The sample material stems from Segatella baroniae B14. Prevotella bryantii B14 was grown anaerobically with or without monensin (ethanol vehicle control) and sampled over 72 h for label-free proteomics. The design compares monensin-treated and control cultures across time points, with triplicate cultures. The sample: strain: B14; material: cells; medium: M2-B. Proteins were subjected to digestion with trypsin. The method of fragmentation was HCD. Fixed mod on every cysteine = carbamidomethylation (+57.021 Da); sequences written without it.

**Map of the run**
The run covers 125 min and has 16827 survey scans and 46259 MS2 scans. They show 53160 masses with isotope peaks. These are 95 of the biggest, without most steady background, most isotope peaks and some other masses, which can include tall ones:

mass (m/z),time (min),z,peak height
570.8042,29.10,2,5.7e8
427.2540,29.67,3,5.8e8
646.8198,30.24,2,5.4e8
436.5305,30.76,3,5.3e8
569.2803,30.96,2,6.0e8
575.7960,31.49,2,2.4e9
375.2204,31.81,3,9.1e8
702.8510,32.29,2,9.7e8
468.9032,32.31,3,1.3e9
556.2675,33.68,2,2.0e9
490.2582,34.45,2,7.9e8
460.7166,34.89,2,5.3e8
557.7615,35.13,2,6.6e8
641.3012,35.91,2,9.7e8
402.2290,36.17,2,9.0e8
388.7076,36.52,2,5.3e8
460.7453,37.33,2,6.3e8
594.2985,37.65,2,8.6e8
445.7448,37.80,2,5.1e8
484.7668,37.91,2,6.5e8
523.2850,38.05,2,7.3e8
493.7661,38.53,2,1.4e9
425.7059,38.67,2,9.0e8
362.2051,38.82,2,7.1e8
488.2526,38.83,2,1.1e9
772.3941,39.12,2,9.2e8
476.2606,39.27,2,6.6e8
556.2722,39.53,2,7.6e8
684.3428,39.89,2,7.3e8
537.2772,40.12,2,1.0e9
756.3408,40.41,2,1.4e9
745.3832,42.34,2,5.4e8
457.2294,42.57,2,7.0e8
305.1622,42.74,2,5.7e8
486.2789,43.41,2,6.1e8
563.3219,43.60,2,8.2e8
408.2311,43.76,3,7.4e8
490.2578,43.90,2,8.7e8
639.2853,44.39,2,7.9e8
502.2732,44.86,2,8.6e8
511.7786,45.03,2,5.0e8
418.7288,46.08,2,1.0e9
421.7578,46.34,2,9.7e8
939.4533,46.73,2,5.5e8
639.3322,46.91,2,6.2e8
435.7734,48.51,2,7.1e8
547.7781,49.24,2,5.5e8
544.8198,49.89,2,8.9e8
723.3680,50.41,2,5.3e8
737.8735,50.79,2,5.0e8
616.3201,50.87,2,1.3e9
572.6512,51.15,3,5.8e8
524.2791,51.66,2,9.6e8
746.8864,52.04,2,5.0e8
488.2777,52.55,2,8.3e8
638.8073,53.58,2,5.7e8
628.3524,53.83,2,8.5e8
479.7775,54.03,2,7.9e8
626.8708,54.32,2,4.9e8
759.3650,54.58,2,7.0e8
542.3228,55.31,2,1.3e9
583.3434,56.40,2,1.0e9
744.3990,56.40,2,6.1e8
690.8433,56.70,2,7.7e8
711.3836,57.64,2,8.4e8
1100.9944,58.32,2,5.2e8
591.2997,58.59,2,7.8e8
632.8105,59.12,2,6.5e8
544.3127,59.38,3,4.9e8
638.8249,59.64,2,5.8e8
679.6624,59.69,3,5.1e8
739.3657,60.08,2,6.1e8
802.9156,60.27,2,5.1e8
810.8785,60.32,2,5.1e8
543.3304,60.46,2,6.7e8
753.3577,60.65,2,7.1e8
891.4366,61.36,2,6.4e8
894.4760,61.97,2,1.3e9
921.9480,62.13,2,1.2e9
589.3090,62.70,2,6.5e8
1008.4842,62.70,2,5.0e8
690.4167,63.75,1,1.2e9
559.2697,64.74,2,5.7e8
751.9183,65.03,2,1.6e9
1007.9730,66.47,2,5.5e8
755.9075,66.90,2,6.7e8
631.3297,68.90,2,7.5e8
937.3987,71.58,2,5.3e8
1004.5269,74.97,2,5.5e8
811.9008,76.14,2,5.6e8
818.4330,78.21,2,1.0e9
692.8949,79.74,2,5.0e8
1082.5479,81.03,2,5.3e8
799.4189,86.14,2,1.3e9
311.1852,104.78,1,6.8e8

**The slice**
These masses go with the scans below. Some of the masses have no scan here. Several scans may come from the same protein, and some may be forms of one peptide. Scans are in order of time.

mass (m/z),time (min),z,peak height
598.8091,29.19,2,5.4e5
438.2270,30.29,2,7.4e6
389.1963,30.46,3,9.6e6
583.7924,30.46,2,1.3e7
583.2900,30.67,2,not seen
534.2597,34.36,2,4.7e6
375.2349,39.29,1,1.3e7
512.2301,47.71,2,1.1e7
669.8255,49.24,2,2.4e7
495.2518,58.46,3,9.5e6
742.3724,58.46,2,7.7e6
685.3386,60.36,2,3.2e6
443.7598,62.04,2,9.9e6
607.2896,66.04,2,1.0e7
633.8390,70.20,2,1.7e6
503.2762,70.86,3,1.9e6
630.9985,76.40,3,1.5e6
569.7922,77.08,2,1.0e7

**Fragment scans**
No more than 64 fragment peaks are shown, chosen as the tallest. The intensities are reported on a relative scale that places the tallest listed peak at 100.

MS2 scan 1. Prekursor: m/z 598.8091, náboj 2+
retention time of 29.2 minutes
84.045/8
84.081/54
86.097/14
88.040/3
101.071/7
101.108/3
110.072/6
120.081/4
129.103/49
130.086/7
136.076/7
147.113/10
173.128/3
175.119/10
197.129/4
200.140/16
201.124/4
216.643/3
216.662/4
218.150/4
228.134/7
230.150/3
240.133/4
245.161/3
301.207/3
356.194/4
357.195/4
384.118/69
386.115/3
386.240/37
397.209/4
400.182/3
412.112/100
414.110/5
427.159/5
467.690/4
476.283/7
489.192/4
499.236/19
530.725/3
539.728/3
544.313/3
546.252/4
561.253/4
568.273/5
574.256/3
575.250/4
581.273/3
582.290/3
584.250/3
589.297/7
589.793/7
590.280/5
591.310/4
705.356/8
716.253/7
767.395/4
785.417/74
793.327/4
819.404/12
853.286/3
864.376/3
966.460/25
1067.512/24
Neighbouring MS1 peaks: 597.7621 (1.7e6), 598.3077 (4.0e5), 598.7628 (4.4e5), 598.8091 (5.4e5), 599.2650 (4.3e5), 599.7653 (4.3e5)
Assignments:
m/z 175.119: y1
m/z 476.283: y4
m/z 591.310: y5
m/z 705.356: y6
m/z 819.404: y7
m/z 966.460: y8
m/z 1067.512: y9
m/z 230.150: b2
m/z 101.108: a1
m/z 589.297: precursor-18^2
m/z 589.793: precursor-17^2
m/z 84.081: imm. K-17
m/z 86.097: imm. L/I
m/z 88.040: imm. D
m/z 120.081: imm. F
Shortlist:
1. KTFNNDSTIR isolated at M+1 (confidence 0.99)
From: Ppic-type ppiase domain protein (PBR_2816, D8DZV5, Segatella baroniae)

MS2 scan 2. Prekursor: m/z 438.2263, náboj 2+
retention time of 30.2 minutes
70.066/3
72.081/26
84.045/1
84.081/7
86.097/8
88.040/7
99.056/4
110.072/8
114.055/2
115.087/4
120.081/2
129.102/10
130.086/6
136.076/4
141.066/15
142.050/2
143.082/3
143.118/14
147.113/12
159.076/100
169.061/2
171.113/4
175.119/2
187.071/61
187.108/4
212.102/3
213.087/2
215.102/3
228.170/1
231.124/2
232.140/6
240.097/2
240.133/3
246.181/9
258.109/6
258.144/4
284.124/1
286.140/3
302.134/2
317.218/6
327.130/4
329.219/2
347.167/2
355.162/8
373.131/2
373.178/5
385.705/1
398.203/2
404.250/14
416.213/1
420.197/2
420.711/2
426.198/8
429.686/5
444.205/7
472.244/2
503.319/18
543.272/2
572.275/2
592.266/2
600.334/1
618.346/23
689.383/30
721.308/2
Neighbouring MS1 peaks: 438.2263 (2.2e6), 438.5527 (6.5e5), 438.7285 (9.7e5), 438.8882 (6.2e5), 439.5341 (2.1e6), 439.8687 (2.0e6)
Assignments:
m/z 147.113: y1
m/z 246.181: y2
m/z 317.218: y3
m/z 404.250: y4
m/z 503.319: y5
m/z 618.346: y6
m/z 689.383: y7
m/z 187.071: b2
m/z 258.109: b3
m/z 373.131: b4
m/z 129.102: y1-18
m/z 130.086: y1-17
m/z 228.170: y2-18
m/z 600.334: y6-18
m/z 169.061: b2-18
m/z 240.097: b3-18
m/z 88.040: a1
m/z 159.076: a2
m/z 115.087: int. AA-28
m/z 143.082: int. AA
m/z 143.118: int. AV-28
m/z 171.113: int. AV
m/z 187.108: int. VS
m/z 215.102: int. DV
m/z 240.133: int. VSA-18
m/z 258.144: int. VSA
m/z 284.124: int. DVS-18
m/z 286.140: int. ADV
m/z 302.134: int. DVS
m/z 72.081: imm. V
m/z 84.081: imm. K-17
Shortlist:
1. DAADVSAVK (confidence 0.99)
From: Ppic-type ppiase domain protein (PBR_2816, D8DZV5, Segatella baroniae)

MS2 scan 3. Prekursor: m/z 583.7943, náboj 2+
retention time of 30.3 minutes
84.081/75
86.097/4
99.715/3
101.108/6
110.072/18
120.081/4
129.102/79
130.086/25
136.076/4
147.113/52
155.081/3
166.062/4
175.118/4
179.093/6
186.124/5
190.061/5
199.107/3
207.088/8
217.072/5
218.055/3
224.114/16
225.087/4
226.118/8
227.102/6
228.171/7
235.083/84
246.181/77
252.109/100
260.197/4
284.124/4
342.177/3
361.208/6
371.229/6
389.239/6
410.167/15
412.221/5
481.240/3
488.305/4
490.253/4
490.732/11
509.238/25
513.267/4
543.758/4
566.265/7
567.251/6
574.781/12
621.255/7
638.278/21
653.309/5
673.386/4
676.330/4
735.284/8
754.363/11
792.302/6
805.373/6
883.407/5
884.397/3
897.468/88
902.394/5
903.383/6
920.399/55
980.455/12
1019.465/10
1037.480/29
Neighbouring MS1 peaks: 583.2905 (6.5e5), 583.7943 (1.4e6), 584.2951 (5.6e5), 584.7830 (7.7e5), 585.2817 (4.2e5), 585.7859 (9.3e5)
Assignments:
m/z 147.113: y1
m/z 246.181: y2
m/z 361.208: y3
m/z 490.253: y4
m/z 653.309: y5
m/z 754.363: y6
m/z 883.407: y7
m/z 980.455: y8
m/z 490.732: y8^2
m/z 1037.480: y9
m/z 186.124: b2
m/z 412.221: b4
m/z 513.267: b5
m/z 676.330: b6
m/z 805.373: b7
m/z 920.399: b8
m/z 1019.465: b9
m/z 129.102: y1-18
m/z 130.086: y1-17
m/z 228.171: y2-18
m/z 902.394: b8-18
m/z 101.108: a1
m/z 574.781: precursor-17^2
m/z 284.124: int. GPE
m/z 735.284: int. PETYED
m/z 84.081: imm. K-17
m/z 136.076: imm. Y
Shortlist:
1. KGPETYEDVK isolated at M+1 (confidence 0.99)
From: Ppic-type ppiase domain protein (PBR_2816, D8DZV5, Segatella baroniae)

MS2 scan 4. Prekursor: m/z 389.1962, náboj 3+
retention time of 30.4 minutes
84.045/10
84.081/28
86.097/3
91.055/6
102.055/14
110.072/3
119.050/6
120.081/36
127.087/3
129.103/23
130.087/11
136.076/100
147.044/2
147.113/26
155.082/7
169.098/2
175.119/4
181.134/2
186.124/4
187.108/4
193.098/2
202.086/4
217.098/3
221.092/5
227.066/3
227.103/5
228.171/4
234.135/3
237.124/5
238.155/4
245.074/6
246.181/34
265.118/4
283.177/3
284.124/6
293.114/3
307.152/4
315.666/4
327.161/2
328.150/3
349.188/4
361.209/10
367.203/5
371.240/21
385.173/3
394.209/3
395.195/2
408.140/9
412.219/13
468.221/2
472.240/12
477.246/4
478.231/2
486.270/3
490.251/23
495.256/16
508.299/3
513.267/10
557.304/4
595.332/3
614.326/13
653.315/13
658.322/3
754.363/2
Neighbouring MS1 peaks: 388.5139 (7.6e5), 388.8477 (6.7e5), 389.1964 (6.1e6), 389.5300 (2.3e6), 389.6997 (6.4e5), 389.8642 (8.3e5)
Assignments:
m/z 147.113: y1
m/z 246.181: y2
m/z 361.209: y3
m/z 490.251: y4
m/z 653.315: y5
m/z 327.161: y5^2
m/z 754.363: y6
m/z 186.124: b2
m/z 283.177: b3
m/z 412.219: b4
m/z 513.267: b5
m/z 129.103: y1-18
m/z 130.087: y1-17
m/z 228.171: y2-18
m/z 472.240: y4-18
m/z 169.098: b2-17
m/z 394.209: b4-18
m/z 395.195: b4-17
m/z 495.256: b5-18
m/z 658.322: b6-18
m/z 127.087: int. GP-28
m/z 155.082: int. GP
m/z 227.103: int. PE
m/z 237.124: int. TY-28
m/z 265.118: int. TY
m/z 284.124: int. GPE
m/z 293.114: int. YE
m/z 328.150: int. PET
m/z 385.173: int. GPET
m/z 408.140: int. YED
m/z 84.045: imm. E-18
m/z 84.081: imm. K-17
m/z 102.055: imm. E
m/z 136.076: imm. Y
Shortlist:
1. KGPETYEDVK (confidence 0.99)
From: Ppic-type ppiase domain protein (PBR_2816, D8DZV5, Segatella baroniae)

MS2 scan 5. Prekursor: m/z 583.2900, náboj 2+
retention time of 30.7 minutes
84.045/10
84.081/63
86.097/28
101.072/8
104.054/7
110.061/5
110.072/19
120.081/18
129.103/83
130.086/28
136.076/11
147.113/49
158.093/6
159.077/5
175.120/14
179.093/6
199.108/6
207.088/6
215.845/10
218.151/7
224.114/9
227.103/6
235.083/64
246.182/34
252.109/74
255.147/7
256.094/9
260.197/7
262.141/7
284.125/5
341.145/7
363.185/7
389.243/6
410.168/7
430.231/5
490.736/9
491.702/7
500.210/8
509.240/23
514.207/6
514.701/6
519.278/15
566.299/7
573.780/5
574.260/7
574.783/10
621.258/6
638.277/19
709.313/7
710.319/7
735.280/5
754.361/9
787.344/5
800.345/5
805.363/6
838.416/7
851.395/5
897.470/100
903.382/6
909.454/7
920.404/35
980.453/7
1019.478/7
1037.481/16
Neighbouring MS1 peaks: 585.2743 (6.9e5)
The same neutral mass as scan 4, at another charge and at about the same time. The peaks in common include scan 4's y1, y2 and y6.
Assignments:
m/z 147.113: y1
m/z 246.182: y2
m/z 754.361: y6
m/z 980.453: y8
m/z 490.736: y8^2
m/z 1037.481: y9
m/z 805.363: b7
m/z 920.404: b8
m/z 1019.478: b9
m/z 129.103: y1-18
m/z 130.086: y1-17
m/z 903.382: b8-17
m/z 574.783: precursor-17^2
m/z 284.125: int. GPE
m/z 735.280: int. PETYED
m/z 84.045: imm. E-18
m/z 84.081: imm. K-17
m/z 136.076: imm. Y
Shortlist:
1. KGPETYEDVK (confidence 0.99)
From: Ppic-type ppiase domain protein (PBR_2816, D8DZV5, Segatella baroniae)

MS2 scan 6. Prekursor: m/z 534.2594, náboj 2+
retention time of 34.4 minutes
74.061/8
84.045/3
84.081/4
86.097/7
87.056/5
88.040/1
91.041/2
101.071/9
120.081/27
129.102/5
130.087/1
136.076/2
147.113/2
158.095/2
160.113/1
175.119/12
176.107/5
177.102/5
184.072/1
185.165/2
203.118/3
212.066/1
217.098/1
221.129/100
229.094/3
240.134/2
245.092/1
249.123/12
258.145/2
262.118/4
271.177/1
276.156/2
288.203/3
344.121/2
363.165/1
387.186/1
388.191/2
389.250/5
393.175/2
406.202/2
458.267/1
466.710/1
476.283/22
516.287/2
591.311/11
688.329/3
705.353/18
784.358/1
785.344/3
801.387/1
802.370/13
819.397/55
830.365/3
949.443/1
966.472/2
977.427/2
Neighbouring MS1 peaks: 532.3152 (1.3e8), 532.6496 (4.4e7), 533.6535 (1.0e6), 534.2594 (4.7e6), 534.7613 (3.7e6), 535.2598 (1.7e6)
Assignments:
m/z 175.119: y1
m/z 288.203: y2
m/z 389.250: y3
m/z 476.283: y4
m/z 591.311: y5
m/z 705.353: y6
m/z 819.397: y7
m/z 966.472: y8
m/z 249.123: b2
m/z 363.165: b3
m/z 158.095: y1-17
m/z 271.177: y2-17
m/z 458.267: y4-18
m/z 688.329: y6-17
m/z 801.387: y7-18
m/z 802.370: y7-17
m/z 949.443: y8-17
m/z 74.061: a1
m/z 221.129: a2
m/z 229.094: int. NN
m/z 262.118: int. FN
m/z 344.121: int. NND
m/z 86.097: imm. L/I
m/z 87.056: imm. N
m/z 88.040: imm. D
m/z 120.081: imm. F
Shortlist:
1. TFNNDSTIR (confidence 0.99)
From: Ppic-type ppiase domain protein (PBR_2816, D8DZV5, Segatella baroniae)

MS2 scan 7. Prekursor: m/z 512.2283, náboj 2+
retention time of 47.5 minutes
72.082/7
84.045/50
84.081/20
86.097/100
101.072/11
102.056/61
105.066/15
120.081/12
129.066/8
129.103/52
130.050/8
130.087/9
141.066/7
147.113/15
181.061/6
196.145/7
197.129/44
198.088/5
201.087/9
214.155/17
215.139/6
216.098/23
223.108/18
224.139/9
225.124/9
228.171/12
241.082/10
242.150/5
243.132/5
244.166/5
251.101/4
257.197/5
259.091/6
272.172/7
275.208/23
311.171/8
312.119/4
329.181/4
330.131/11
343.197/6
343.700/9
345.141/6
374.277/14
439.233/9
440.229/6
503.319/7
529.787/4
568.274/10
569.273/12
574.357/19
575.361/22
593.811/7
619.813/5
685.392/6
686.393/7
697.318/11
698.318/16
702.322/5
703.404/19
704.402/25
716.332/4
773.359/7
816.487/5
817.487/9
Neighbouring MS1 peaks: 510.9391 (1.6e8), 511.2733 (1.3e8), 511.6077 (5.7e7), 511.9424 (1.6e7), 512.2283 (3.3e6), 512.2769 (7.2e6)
Assignments:
m/z 272.172: y2
m/z 702.322: y5
m/z 773.359: y6
m/z 251.101: b2
m/z 223.108: a2
m/z 84.045: imm. E-18
m/z 102.056: imm. E
Shortlist:
1. SYAWDEPR (confidence 0.90)
From: Ppic-type ppiase domain protein (PBR_2816, D8DZV5, Segatella baroniae)
Probably co-isolated: QLSQEEIEAEVKK [z=3] - y1 147.113, b2 242.150, y2 275.208, b3 329.181, y3 374.277, y4 503.319, y5 574.357, y7 816.487

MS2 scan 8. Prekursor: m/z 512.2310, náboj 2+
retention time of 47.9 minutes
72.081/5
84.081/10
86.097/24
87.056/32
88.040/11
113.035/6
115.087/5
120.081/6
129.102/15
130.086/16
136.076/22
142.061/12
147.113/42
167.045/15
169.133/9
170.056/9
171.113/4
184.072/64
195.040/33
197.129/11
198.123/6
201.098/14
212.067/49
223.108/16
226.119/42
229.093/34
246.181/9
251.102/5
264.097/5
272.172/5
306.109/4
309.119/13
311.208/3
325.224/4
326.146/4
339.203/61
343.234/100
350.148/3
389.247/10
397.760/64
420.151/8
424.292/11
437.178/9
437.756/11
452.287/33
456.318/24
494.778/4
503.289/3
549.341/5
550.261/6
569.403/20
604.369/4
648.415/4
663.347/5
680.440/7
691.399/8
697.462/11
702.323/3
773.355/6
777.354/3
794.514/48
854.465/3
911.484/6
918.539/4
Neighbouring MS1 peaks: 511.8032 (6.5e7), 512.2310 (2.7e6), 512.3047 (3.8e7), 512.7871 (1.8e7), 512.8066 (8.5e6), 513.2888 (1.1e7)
Same precursor as scan 7 and at about the same time. Recurring here: that scan's b2, y2, y5 and y6.
Assignments:
m/z 272.172: y2
m/z 702.323: y5
m/z 773.355: y6
m/z 251.102: b2
m/z 223.108: a2
m/z 88.040: imm. D
m/z 136.076: imm. Y
Shortlist:
1. SYAWDEPR (confidence 0.55)
From: Ppic-type ppiase domain protein (PBR_2816, D8DZV5, Segatella baroniae), if the peptide is right
Probably co-isolated: NNPQIIPVK [z=2] - y1 147.113, b2 229.093, y2 246.181, b3 326.146, y3 343.234, y4 456.318, y5 569.403, y6 697.462, y7 794.514

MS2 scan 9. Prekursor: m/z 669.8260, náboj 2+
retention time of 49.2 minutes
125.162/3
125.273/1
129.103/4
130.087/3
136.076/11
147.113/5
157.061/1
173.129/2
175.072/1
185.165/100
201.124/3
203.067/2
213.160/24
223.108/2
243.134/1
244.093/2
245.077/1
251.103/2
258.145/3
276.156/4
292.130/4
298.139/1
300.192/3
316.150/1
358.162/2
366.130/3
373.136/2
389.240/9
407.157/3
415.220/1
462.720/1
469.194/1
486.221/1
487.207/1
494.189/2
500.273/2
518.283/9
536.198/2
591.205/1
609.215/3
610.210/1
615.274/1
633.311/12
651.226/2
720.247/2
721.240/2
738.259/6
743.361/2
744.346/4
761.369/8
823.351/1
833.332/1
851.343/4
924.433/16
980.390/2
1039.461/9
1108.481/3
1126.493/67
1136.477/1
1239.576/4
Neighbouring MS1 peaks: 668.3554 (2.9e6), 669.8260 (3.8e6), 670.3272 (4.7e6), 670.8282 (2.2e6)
Assignments:
m/z 147.113: y1
m/z 276.156: y2
m/z 389.240: y3
m/z 518.283: y4
m/z 633.311: y5
m/z 761.369: y6
m/z 924.433: y7
m/z 462.720: y7^2
m/z 1039.461: y8
m/z 1126.493: y9
m/z 1239.576: y10
m/z 213.160: b2
m/z 300.192: b3
m/z 415.220: b4
m/z 129.103: y1-18
m/z 130.087: y1-17
m/z 258.145: y2-18
m/z 500.273: y4-18
m/z 743.361: y6-18
m/z 744.346: y6-17
m/z 1108.481: y9-18
m/z 185.165: a2
m/z 173.129: int. IS-28
m/z 175.072: int. SD-28
m/z 201.124: int. IS
m/z 203.067: int. SD
m/z 243.134: int. EL
m/z 244.093: int. QD
m/z 245.077: int. DE
m/z 292.130: int. YQ
m/z 298.139: int. ISD-18
m/z 316.150: int. ISD
m/z 358.162: int. DEL
m/z 366.130: int. SDY
m/z 373.136: int. QDE
m/z 407.157: int. DYQ
m/z 486.221: int. QDEL
m/z 487.207: int. DELE
m/z 494.189: int. SDYQ
m/z 536.198: int. YQDE
m/z 136.076: imm. Y
Shortlist:
1. VISDYQDELEK (confidence 0.99)
From: Ppic-type ppiase domain protein (PBR_2816, D8DZV5, Segatella baroniae)

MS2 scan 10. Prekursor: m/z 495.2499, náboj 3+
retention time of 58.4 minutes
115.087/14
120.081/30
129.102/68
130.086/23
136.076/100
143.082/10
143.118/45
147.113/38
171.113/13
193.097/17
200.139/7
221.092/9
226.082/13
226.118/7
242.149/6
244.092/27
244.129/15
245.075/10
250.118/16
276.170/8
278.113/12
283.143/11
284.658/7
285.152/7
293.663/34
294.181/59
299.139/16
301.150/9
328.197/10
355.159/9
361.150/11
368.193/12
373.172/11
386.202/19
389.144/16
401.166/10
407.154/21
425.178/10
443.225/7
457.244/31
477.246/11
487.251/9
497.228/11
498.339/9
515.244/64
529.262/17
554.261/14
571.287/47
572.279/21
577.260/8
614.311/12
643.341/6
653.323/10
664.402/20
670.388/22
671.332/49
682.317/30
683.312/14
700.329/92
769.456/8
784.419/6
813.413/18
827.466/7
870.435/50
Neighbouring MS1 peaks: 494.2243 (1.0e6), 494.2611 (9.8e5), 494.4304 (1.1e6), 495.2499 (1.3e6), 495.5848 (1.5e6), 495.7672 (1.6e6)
Assignments:
m/z 147.113: y1
m/z 294.181: y2
m/z 457.244: y3
m/z 571.287: y4
m/z 700.329: y5
m/z 813.413: y6
m/z 870.435: y7
m/z 143.082: b2
m/z 386.202: b4
m/z 515.244: b5
m/z 614.311: b6
m/z 671.332: b7
m/z 784.419: b8
m/z 129.102: y1-18
m/z 130.086: y1-17
m/z 276.170: y2-18
m/z 554.261: y4-17
m/z 682.317: y5-18
m/z 368.193: b4-18
m/z 653.323: b7-18
m/z 115.087: a2
m/z 487.251: a5
m/z 643.341: a7
m/z 143.118: int. GL-28
m/z 171.113: int. GL
m/z 200.139: int. AK
m/z 226.082: int. EN-18
m/z 244.092: int. EN
m/z 244.129: int. KD
m/z 245.075: int. DE
m/z 250.118: int. NY-28
m/z 278.113: int. NY
m/z 355.159: int. KDE-18
m/z 373.172: int. KDE
m/z 389.144: int. ENY-18
m/z 401.166: int. DEVG
m/z 407.154: int. ENY
m/z 425.178: int. NYF
m/z 120.081: imm. F
m/z 136.076: imm. Y
Shortlist:
1. AAKDEVGLENYFK (confidence 0.99)
From: Ppic-type ppiase domain protein (PBR_2816, D8DZV5, Segatella baroniae)

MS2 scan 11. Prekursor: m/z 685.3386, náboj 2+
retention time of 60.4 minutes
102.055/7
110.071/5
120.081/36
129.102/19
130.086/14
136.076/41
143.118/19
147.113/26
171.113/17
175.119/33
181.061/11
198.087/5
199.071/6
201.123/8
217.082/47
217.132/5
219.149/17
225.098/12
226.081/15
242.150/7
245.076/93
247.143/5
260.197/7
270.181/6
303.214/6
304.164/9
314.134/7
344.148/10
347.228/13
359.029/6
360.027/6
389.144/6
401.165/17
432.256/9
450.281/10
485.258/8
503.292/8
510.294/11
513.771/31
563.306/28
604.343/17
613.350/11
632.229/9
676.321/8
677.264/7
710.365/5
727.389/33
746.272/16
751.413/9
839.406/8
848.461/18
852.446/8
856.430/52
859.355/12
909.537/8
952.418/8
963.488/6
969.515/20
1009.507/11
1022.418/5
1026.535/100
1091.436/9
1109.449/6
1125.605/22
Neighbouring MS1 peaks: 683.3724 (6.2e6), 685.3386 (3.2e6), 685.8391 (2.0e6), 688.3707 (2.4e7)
Assignments:
m/z 175.119: y1
m/z 303.214: y2
m/z 450.281: y3
m/z 613.350: y4
m/z 727.389: y5
m/z 856.430: y6
m/z 969.515: y7
m/z 485.258: y7^2
m/z 1026.535: y8
m/z 513.771: y8^2
m/z 1125.605: y9
m/z 563.306: y9^2
m/z 245.076: b2
m/z 344.148: b3
m/z 401.165: b4
m/z 710.365: y5-17
m/z 839.406: y6-17
m/z 1009.507: y8-17
m/z 217.082: a2
m/z 143.118: int. GL-28
m/z 171.113: int. GL
m/z 270.181: int. VGL
m/z 102.055: imm. E
m/z 120.081: imm. F
m/z 136.076: imm. Y
Shortlist:
1. DEVGLENYFKR (confidence 0.99)
From: Ppic-type ppiase domain protein (PBR_2816, D8DZV5, Segatella baroniae)

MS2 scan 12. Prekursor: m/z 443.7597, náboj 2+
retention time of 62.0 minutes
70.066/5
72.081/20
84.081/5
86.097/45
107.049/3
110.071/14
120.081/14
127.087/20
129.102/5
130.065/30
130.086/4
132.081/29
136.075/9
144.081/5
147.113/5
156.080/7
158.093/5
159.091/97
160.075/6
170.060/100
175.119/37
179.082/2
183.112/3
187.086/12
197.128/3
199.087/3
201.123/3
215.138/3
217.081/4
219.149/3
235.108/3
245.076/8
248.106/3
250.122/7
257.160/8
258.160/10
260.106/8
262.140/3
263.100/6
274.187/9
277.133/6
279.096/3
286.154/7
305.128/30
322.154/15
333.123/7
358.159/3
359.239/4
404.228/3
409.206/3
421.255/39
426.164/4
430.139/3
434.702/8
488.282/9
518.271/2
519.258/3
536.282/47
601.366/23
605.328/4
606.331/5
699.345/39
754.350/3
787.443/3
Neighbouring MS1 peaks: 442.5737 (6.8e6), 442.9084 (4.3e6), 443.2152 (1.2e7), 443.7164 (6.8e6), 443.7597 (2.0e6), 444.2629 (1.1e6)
Assignments:
m/z 175.119: y1
m/z 359.239: y3
m/z 488.282: y4
m/z 601.366: y5
m/z 787.443: y6
m/z 286.154: b2
m/z 158.093: y1-17
m/z 258.160: a2
m/z 72.081: imm. V
m/z 86.097: imm. L/I
m/z 159.091: imm. W
Shortlist:
1. VWIEALR (confidence 0.85)
From: Ppic-type ppiase domain protein (PBR_2816, D8DZV5, Segatella baroniae)

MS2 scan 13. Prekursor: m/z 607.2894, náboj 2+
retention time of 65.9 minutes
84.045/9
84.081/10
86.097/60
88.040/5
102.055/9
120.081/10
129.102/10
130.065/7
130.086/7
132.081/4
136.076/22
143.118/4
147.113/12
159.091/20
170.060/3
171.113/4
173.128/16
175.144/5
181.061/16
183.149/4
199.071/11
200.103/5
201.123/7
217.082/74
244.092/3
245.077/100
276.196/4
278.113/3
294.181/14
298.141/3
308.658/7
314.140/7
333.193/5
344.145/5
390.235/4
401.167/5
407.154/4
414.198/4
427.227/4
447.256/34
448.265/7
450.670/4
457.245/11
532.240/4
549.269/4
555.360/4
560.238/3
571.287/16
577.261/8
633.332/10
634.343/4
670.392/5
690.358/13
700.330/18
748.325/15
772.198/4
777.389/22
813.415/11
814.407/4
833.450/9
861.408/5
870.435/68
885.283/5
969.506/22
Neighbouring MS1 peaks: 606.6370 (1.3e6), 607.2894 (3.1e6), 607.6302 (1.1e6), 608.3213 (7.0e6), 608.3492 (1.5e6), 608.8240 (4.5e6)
Against scan 11, the neutral mass is about 156.10 Da lighter. Recurring here: scan 11's b2, b3 and b4. Shifted by that mass: scan 11's y2 to 147.113 (y1 here), y3 to 294.181 (y2 here), y4 to 457.245 (y3 here), y5 to 571.287 (y4 here), y6 to 700.330 (y5 here).
Assignments:
m/z 147.113: y1
m/z 294.181: y2
m/z 457.245: y3
m/z 571.287: y4
m/z 700.330: y5
m/z 813.415: y6
m/z 870.435: y7
m/z 969.506: y8
m/z 245.077: b2
m/z 344.145: b3
m/z 401.167: b4
m/z 129.102: y1-18
m/z 130.086: y1-17
m/z 88.040: a1
m/z 217.082: a2
m/z 143.118: int. GL-28
m/z 171.113: int. GL
m/z 244.092: int. EN
m/z 278.113: int. NY
m/z 407.154: int. ENY
m/z 414.198: int. GLEN
m/z 84.045: imm. E-18
m/z 84.081: imm. K-17
m/z 86.097: imm. L/I
m/z 102.055: imm. E
m/z 120.081: imm. F
m/z 136.076: imm. Y
Shortlist:
1. DEVGLENYFK (confidence 0.99)
From: Ppic-type ppiase domain protein (PBR_2816, D8DZV5, Segatella baroniae)

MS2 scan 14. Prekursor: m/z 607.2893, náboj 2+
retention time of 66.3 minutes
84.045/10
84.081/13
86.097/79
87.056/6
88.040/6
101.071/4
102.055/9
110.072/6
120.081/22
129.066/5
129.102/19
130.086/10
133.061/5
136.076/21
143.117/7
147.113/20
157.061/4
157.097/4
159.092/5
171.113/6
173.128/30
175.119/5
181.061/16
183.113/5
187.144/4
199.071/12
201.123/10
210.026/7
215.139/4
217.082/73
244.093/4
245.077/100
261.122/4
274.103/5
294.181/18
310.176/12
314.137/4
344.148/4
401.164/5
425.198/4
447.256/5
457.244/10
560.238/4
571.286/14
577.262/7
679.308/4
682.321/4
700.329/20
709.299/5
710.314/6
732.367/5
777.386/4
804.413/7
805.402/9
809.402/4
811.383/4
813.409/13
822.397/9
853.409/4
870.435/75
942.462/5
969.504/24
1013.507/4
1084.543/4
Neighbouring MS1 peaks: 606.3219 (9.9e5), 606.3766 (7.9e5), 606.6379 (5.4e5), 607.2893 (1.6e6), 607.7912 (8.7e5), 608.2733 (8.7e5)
The same precursor as scan 13 and at about the same time. Shared peaks include scan 13's y1, y2, y3, y4, y5, y6, y7 and y8.
Assignments:
m/z 147.113: y1
m/z 294.181: y2
m/z 457.244: y3
m/z 571.286: y4
m/z 700.329: y5
m/z 813.409: y6
m/z 870.435: y7
m/z 969.504: y8
m/z 245.077: b2
m/z 344.148: b3
m/z 401.164: b4
m/z 129.102: y1-18
m/z 130.086: y1-17
m/z 682.321: y5-18
m/z 853.409: y7-17
m/z 88.040: a1
m/z 217.082: a2
m/z 143.117: int. GL-28
m/z 157.097: int. VG
m/z 171.113: int. GL
m/z 244.093: int. EN
m/z 84.045: imm. E-18
m/z 84.081: imm. K-17
m/z 86.097: imm. L/I
m/z 87.056: imm. N
m/z 102.055: imm. E
m/z 120.081: imm. F
m/z 136.076: imm. Y
Shortlist:
1. DEVGLENYFK (confidence 0.99)
From: Ppic-type ppiase domain protein (PBR_2816, D8DZV5, Segatella baroniae)

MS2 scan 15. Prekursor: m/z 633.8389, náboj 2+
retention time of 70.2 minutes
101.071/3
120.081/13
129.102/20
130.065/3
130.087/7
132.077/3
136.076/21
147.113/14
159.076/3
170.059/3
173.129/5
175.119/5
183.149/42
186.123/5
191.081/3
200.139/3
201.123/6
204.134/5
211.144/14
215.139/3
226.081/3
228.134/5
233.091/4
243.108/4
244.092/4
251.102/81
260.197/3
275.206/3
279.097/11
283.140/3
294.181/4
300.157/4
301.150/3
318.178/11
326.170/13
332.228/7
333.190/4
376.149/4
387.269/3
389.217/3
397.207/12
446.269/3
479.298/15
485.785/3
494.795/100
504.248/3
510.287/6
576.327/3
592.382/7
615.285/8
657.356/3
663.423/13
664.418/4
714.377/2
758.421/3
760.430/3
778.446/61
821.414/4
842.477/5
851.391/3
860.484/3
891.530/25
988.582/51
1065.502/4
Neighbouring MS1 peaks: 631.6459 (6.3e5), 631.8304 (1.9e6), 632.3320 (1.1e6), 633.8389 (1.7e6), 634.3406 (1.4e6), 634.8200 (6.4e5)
Assignments:
m/z 147.113: y1
m/z 275.206: y2
m/z 332.228: y3
m/z 479.298: y4
m/z 592.382: y5
m/z 663.423: y6
m/z 778.446: y7
m/z 891.530: y8
m/z 446.269: y8^2
m/z 988.582: y9
m/z 494.795: y9^2
m/z 576.327: y10^2
m/z 279.097: b2
m/z 376.149: b3
m/z 129.102: y1-18
m/z 130.087: y1-17
m/z 760.430: y7-18
m/z 485.785: y9-18^2
m/z 251.102: a2
m/z 183.149: int. PI-28
m/z 186.123: int. GK
m/z 211.144: int. PI
m/z 300.157: int. IDA
m/z 326.170: int. PID
m/z 333.190: int. FGK
m/z 389.217: int. AIFG
m/z 397.207: int. PIDA
m/z 657.356: int. PIDAIF
m/z 120.081: imm. F
m/z 136.076: imm. Y
Shortlist:
1. DYPIDAIFGKK (confidence 0.99)
From: Ppic-type ppiase domain protein (PBR_2816, D8DZV5, Segatella baroniae)

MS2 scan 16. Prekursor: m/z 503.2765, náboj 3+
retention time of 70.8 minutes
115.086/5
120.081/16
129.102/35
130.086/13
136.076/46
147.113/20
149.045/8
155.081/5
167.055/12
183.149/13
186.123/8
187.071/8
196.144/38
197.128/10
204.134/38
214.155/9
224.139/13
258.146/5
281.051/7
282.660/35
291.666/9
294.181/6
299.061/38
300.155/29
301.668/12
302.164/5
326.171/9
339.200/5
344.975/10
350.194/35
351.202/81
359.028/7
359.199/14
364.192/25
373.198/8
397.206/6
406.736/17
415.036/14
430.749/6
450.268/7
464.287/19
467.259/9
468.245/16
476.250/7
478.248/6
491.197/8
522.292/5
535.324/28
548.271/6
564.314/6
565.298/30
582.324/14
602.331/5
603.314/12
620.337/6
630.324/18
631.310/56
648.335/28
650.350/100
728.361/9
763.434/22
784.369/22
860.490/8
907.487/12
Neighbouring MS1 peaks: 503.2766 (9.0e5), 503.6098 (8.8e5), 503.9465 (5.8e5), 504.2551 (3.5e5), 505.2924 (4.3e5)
Assignments:
m/z 147.113: y1
m/z 204.134: y2
m/z 351.202: y3
m/z 464.287: y4
m/z 535.324: y5
m/z 650.350: y6
m/z 763.434: y7
m/z 860.490: y8
m/z 430.749: y8^2
m/z 648.335: b5
m/z 373.198: b6^2
m/z 129.102: y1-18
m/z 130.086: y1-17
m/z 186.123: y2-18
m/z 224.139: b2-18
m/z 467.259: b4-18
m/z 468.245: b4-17
m/z 630.324: b5-18
m/z 631.310: b5-17
m/z 728.361: b6-17
m/z 364.192: b6-18^2
m/z 478.248: b8-18^2
m/z 214.155: a2
m/z 620.337: a5
m/z 187.071: int. DA
m/z 300.155: int. IDA
m/z 326.171: int. PID
m/z 397.206: int. PIDA
m/z 120.081: imm. F
m/z 136.076: imm. Y
Shortlist:
1. QIKDYPIDAIFGK (confidence 0.99)
From: Ppic-type ppiase domain protein (PBR_2816, D8DZV5, Segatella baroniae)

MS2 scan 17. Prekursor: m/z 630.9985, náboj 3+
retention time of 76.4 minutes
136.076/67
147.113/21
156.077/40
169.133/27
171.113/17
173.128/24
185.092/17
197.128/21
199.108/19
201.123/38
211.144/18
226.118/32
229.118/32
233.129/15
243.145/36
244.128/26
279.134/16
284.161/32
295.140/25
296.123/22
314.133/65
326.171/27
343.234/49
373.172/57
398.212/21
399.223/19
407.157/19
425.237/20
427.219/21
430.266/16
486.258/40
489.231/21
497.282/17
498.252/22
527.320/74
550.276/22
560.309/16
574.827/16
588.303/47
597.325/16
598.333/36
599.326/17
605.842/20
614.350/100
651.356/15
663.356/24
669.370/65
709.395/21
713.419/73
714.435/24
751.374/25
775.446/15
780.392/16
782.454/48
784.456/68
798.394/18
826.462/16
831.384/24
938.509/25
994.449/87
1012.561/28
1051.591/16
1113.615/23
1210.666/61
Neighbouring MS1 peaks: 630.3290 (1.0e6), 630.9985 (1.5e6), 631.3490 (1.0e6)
Assignments:
m/z 156.077: y1
m/z 398.212: y3
m/z 497.282: y4
m/z 598.333: y5
m/z 669.370: y6
m/z 782.454: y7
m/z 651.356: y11^2
m/z 489.231: b4
m/z 588.303: b5
m/z 751.374: b6
m/z 994.449: b8
m/z 233.129: a2
m/z 560.309: a5
m/z 326.171: int. PVE
m/z 407.157: int. YQD
m/z 425.237: int. PVEV
m/z 136.076: imm. Y
Shortlist:
1. YPVEVYQDILATVNKH isolated at M+2 (confidence 0.98)
From: Ppic-type ppiase domain protein (PBR_2816, D8DZV5, Segatella baroniae)

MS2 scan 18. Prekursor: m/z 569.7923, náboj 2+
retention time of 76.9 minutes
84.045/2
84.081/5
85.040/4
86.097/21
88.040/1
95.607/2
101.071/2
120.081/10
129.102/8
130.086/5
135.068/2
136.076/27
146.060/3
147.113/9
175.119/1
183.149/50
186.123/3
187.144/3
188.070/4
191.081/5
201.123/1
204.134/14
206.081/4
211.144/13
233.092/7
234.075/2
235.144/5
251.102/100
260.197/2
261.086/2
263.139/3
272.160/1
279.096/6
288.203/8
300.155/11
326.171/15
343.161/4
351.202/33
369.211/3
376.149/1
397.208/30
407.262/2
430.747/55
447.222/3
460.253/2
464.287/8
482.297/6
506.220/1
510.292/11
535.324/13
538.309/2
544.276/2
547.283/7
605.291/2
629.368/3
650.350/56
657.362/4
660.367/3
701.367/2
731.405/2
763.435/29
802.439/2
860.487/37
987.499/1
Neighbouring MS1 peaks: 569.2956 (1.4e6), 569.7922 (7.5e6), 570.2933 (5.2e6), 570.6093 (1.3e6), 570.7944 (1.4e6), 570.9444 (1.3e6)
Against scan 15, the neutral mass is about 128.09 Da lighter. Recurring here: that scan's b2, b3 and y1. Moved by the same mass: scan 15's y3 to 204.134 (y2 here), y4 to 351.202 (y3 here), y5 to 464.287 (y4 here), y6 to 535.324 (y5 here), y7 to 650.350 (y6 here).
Assignments:
m/z 147.113: y1
m/z 204.134: y2
m/z 351.202: y3
m/z 464.287: y4
m/z 535.324: y5
m/z 650.350: y6
m/z 763.435: y7
m/z 860.487: y8
m/z 430.747: y8^2
m/z 279.096: b2
m/z 376.149: b3
m/z 129.102: y1-18
m/z 130.086: y1-17
m/z 186.123: y2-18
m/z 261.086: b2-18
m/z 88.040: a1
m/z 251.102: a2
m/z 183.149: int. PI-28
m/z 211.144: int. PI
m/z 300.155: int. IDA
m/z 326.171: int. PID
m/z 397.208: int. PIDA
m/z 447.222: int. DAIF
m/z 510.292: int. PIDAI
m/z 657.362: int. PIDAIF
m/z 84.081: imm. K-17
m/z 86.097: imm. L/I
m/z 120.081: imm. F
m/z 136.076: imm. Y
Shortlist:
1. DYPIDAIFGK (confidence 0.99)
From: Ppic-type ppiase domain protein (PBR_2816, D8DZV5, Segatella baroniae)
Probably co-isolated: VYLNDITGQYMFIK [z=3] - y2 260.197, b2 263.139, y3 407.262, y4 538.309, b5 605.291, y5 701.367, y8 987.499

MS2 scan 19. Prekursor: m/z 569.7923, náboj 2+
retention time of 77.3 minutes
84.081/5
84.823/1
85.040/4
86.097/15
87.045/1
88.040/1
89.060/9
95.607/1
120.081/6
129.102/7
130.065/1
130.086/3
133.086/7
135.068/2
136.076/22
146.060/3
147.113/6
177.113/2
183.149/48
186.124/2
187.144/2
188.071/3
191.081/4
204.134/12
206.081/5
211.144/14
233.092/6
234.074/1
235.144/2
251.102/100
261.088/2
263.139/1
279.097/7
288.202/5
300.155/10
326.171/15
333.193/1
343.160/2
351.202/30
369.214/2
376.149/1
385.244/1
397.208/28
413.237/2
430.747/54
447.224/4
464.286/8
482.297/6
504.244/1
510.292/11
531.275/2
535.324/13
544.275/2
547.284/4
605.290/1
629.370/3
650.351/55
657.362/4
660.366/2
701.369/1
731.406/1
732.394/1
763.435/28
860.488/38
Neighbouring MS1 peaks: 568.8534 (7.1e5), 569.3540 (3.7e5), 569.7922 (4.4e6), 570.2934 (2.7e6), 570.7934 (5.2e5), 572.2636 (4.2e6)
Same precursor as scan 18 and at about the same time. The peaks in common include scan 18's y2, y3, y4, y5, y6, y7, y8 and y8^2.
Assignments:
m/z 147.113: y1
m/z 204.134: y2
m/z 351.202: y3
m/z 464.286: y4
m/z 535.324: y5
m/z 650.351: y6
m/z 763.435: y7
m/z 860.488: y8
m/z 430.747: y8^2
m/z 279.097: b2
m/z 376.149: b3
m/z 129.102: y1-18
m/z 130.086: y1-17
m/z 186.124: y2-18
m/z 333.193: y3-18
m/z 261.088: b2-18
m/z 88.040: a1
m/z 251.102: a2
m/z 183.149: int. PI-28
m/z 211.144: int. PI
m/z 300.155: int. IDA
m/z 326.171: int. PID
m/z 397.208: int. PIDA
m/z 413.237: int. IDAI
m/z 447.224: int. DAIF
m/z 510.292: int. PIDAI
m/z 657.362: int. PIDAIF
m/z 84.081: imm. K-17
m/z 86.097: imm. L/I
m/z 120.081: imm. F
m/z 136.076: imm. Y
Shortlist:
1. DYPIDAIFGK (confidence 0.99)
From: Ppic-type ppiase domain protein (PBR_2816, D8DZV5, Segatella baroniae)

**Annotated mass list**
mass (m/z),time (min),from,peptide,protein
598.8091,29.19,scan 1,KTFNNDSTIR isolated at M+1,Ppic-type ppiase domain protein (D8DZV5)
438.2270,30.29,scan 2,DAADVSAVK,Ppic-type ppiase domain protein (D8DZV5)
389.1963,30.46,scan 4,KGPETYEDVK,Ppic-type ppiase domain protein (D8DZV5)
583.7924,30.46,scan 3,KGPETYEDVK isolated at M+1,Ppic-type ppiase domain protein (D8DZV5)
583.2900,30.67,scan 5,KGPETYEDVK,Ppic-type ppiase domain protein (D8DZV5)
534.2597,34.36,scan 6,TFNNDSTIR,Ppic-type ppiase domain protein (D8DZV5)
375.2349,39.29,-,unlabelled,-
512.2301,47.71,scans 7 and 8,SYAWDEPR,Ppic-type ppiase domain protein (D8DZV5)
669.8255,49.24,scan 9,VISDYQDELEK,Ppic-type ppiase domain protein (D8DZV5)
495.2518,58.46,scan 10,AAKDEVGLENYFK,Ppic-type ppiase domain protein (D8DZV5)
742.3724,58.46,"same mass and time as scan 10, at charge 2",AAKDEVGLENYFK,Ppic-type ppiase domain protein (D8DZV5)
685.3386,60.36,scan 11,DEVGLENYFKR,Ppic-type ppiase domain protein (D8DZV5)
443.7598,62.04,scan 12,VWIEALR,Ppic-type ppiase domain protein (D8DZV5)
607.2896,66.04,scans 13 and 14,DEVGLENYFK,Ppic-type ppiase domain protein (D8DZV5)
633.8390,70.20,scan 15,DYPIDAIFGKK,Ppic-type ppiase domain protein (D8DZV5)
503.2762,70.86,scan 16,QIKDYPIDAIFGK,Ppic-type ppiase domain protein (D8DZV5)
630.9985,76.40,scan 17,YPVEVYQDILATVNKH isolated at M+2,Ppic-type ppiase domain protein (D8DZV5)
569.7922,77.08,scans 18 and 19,DYPIDAIFGK,Ppic-type ppiase domain protein (D8DZV5)

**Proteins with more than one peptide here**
- Scans 1, 2, 3, 4, 5, 6, 7, 9, 10, 11, 12, 13, 14, 15, 16, 17, 18 and 19: 14 peptides of Ppic-type ppiase domain protein (PBR_2816, D8DZV5, Segatella baroniae). These scans cover residues 315-328, 332-339, 349-357, 374-383, 413-426, 429-438, 441-458 and 461-476 of its 476 residues. Scan 8 may belong here too.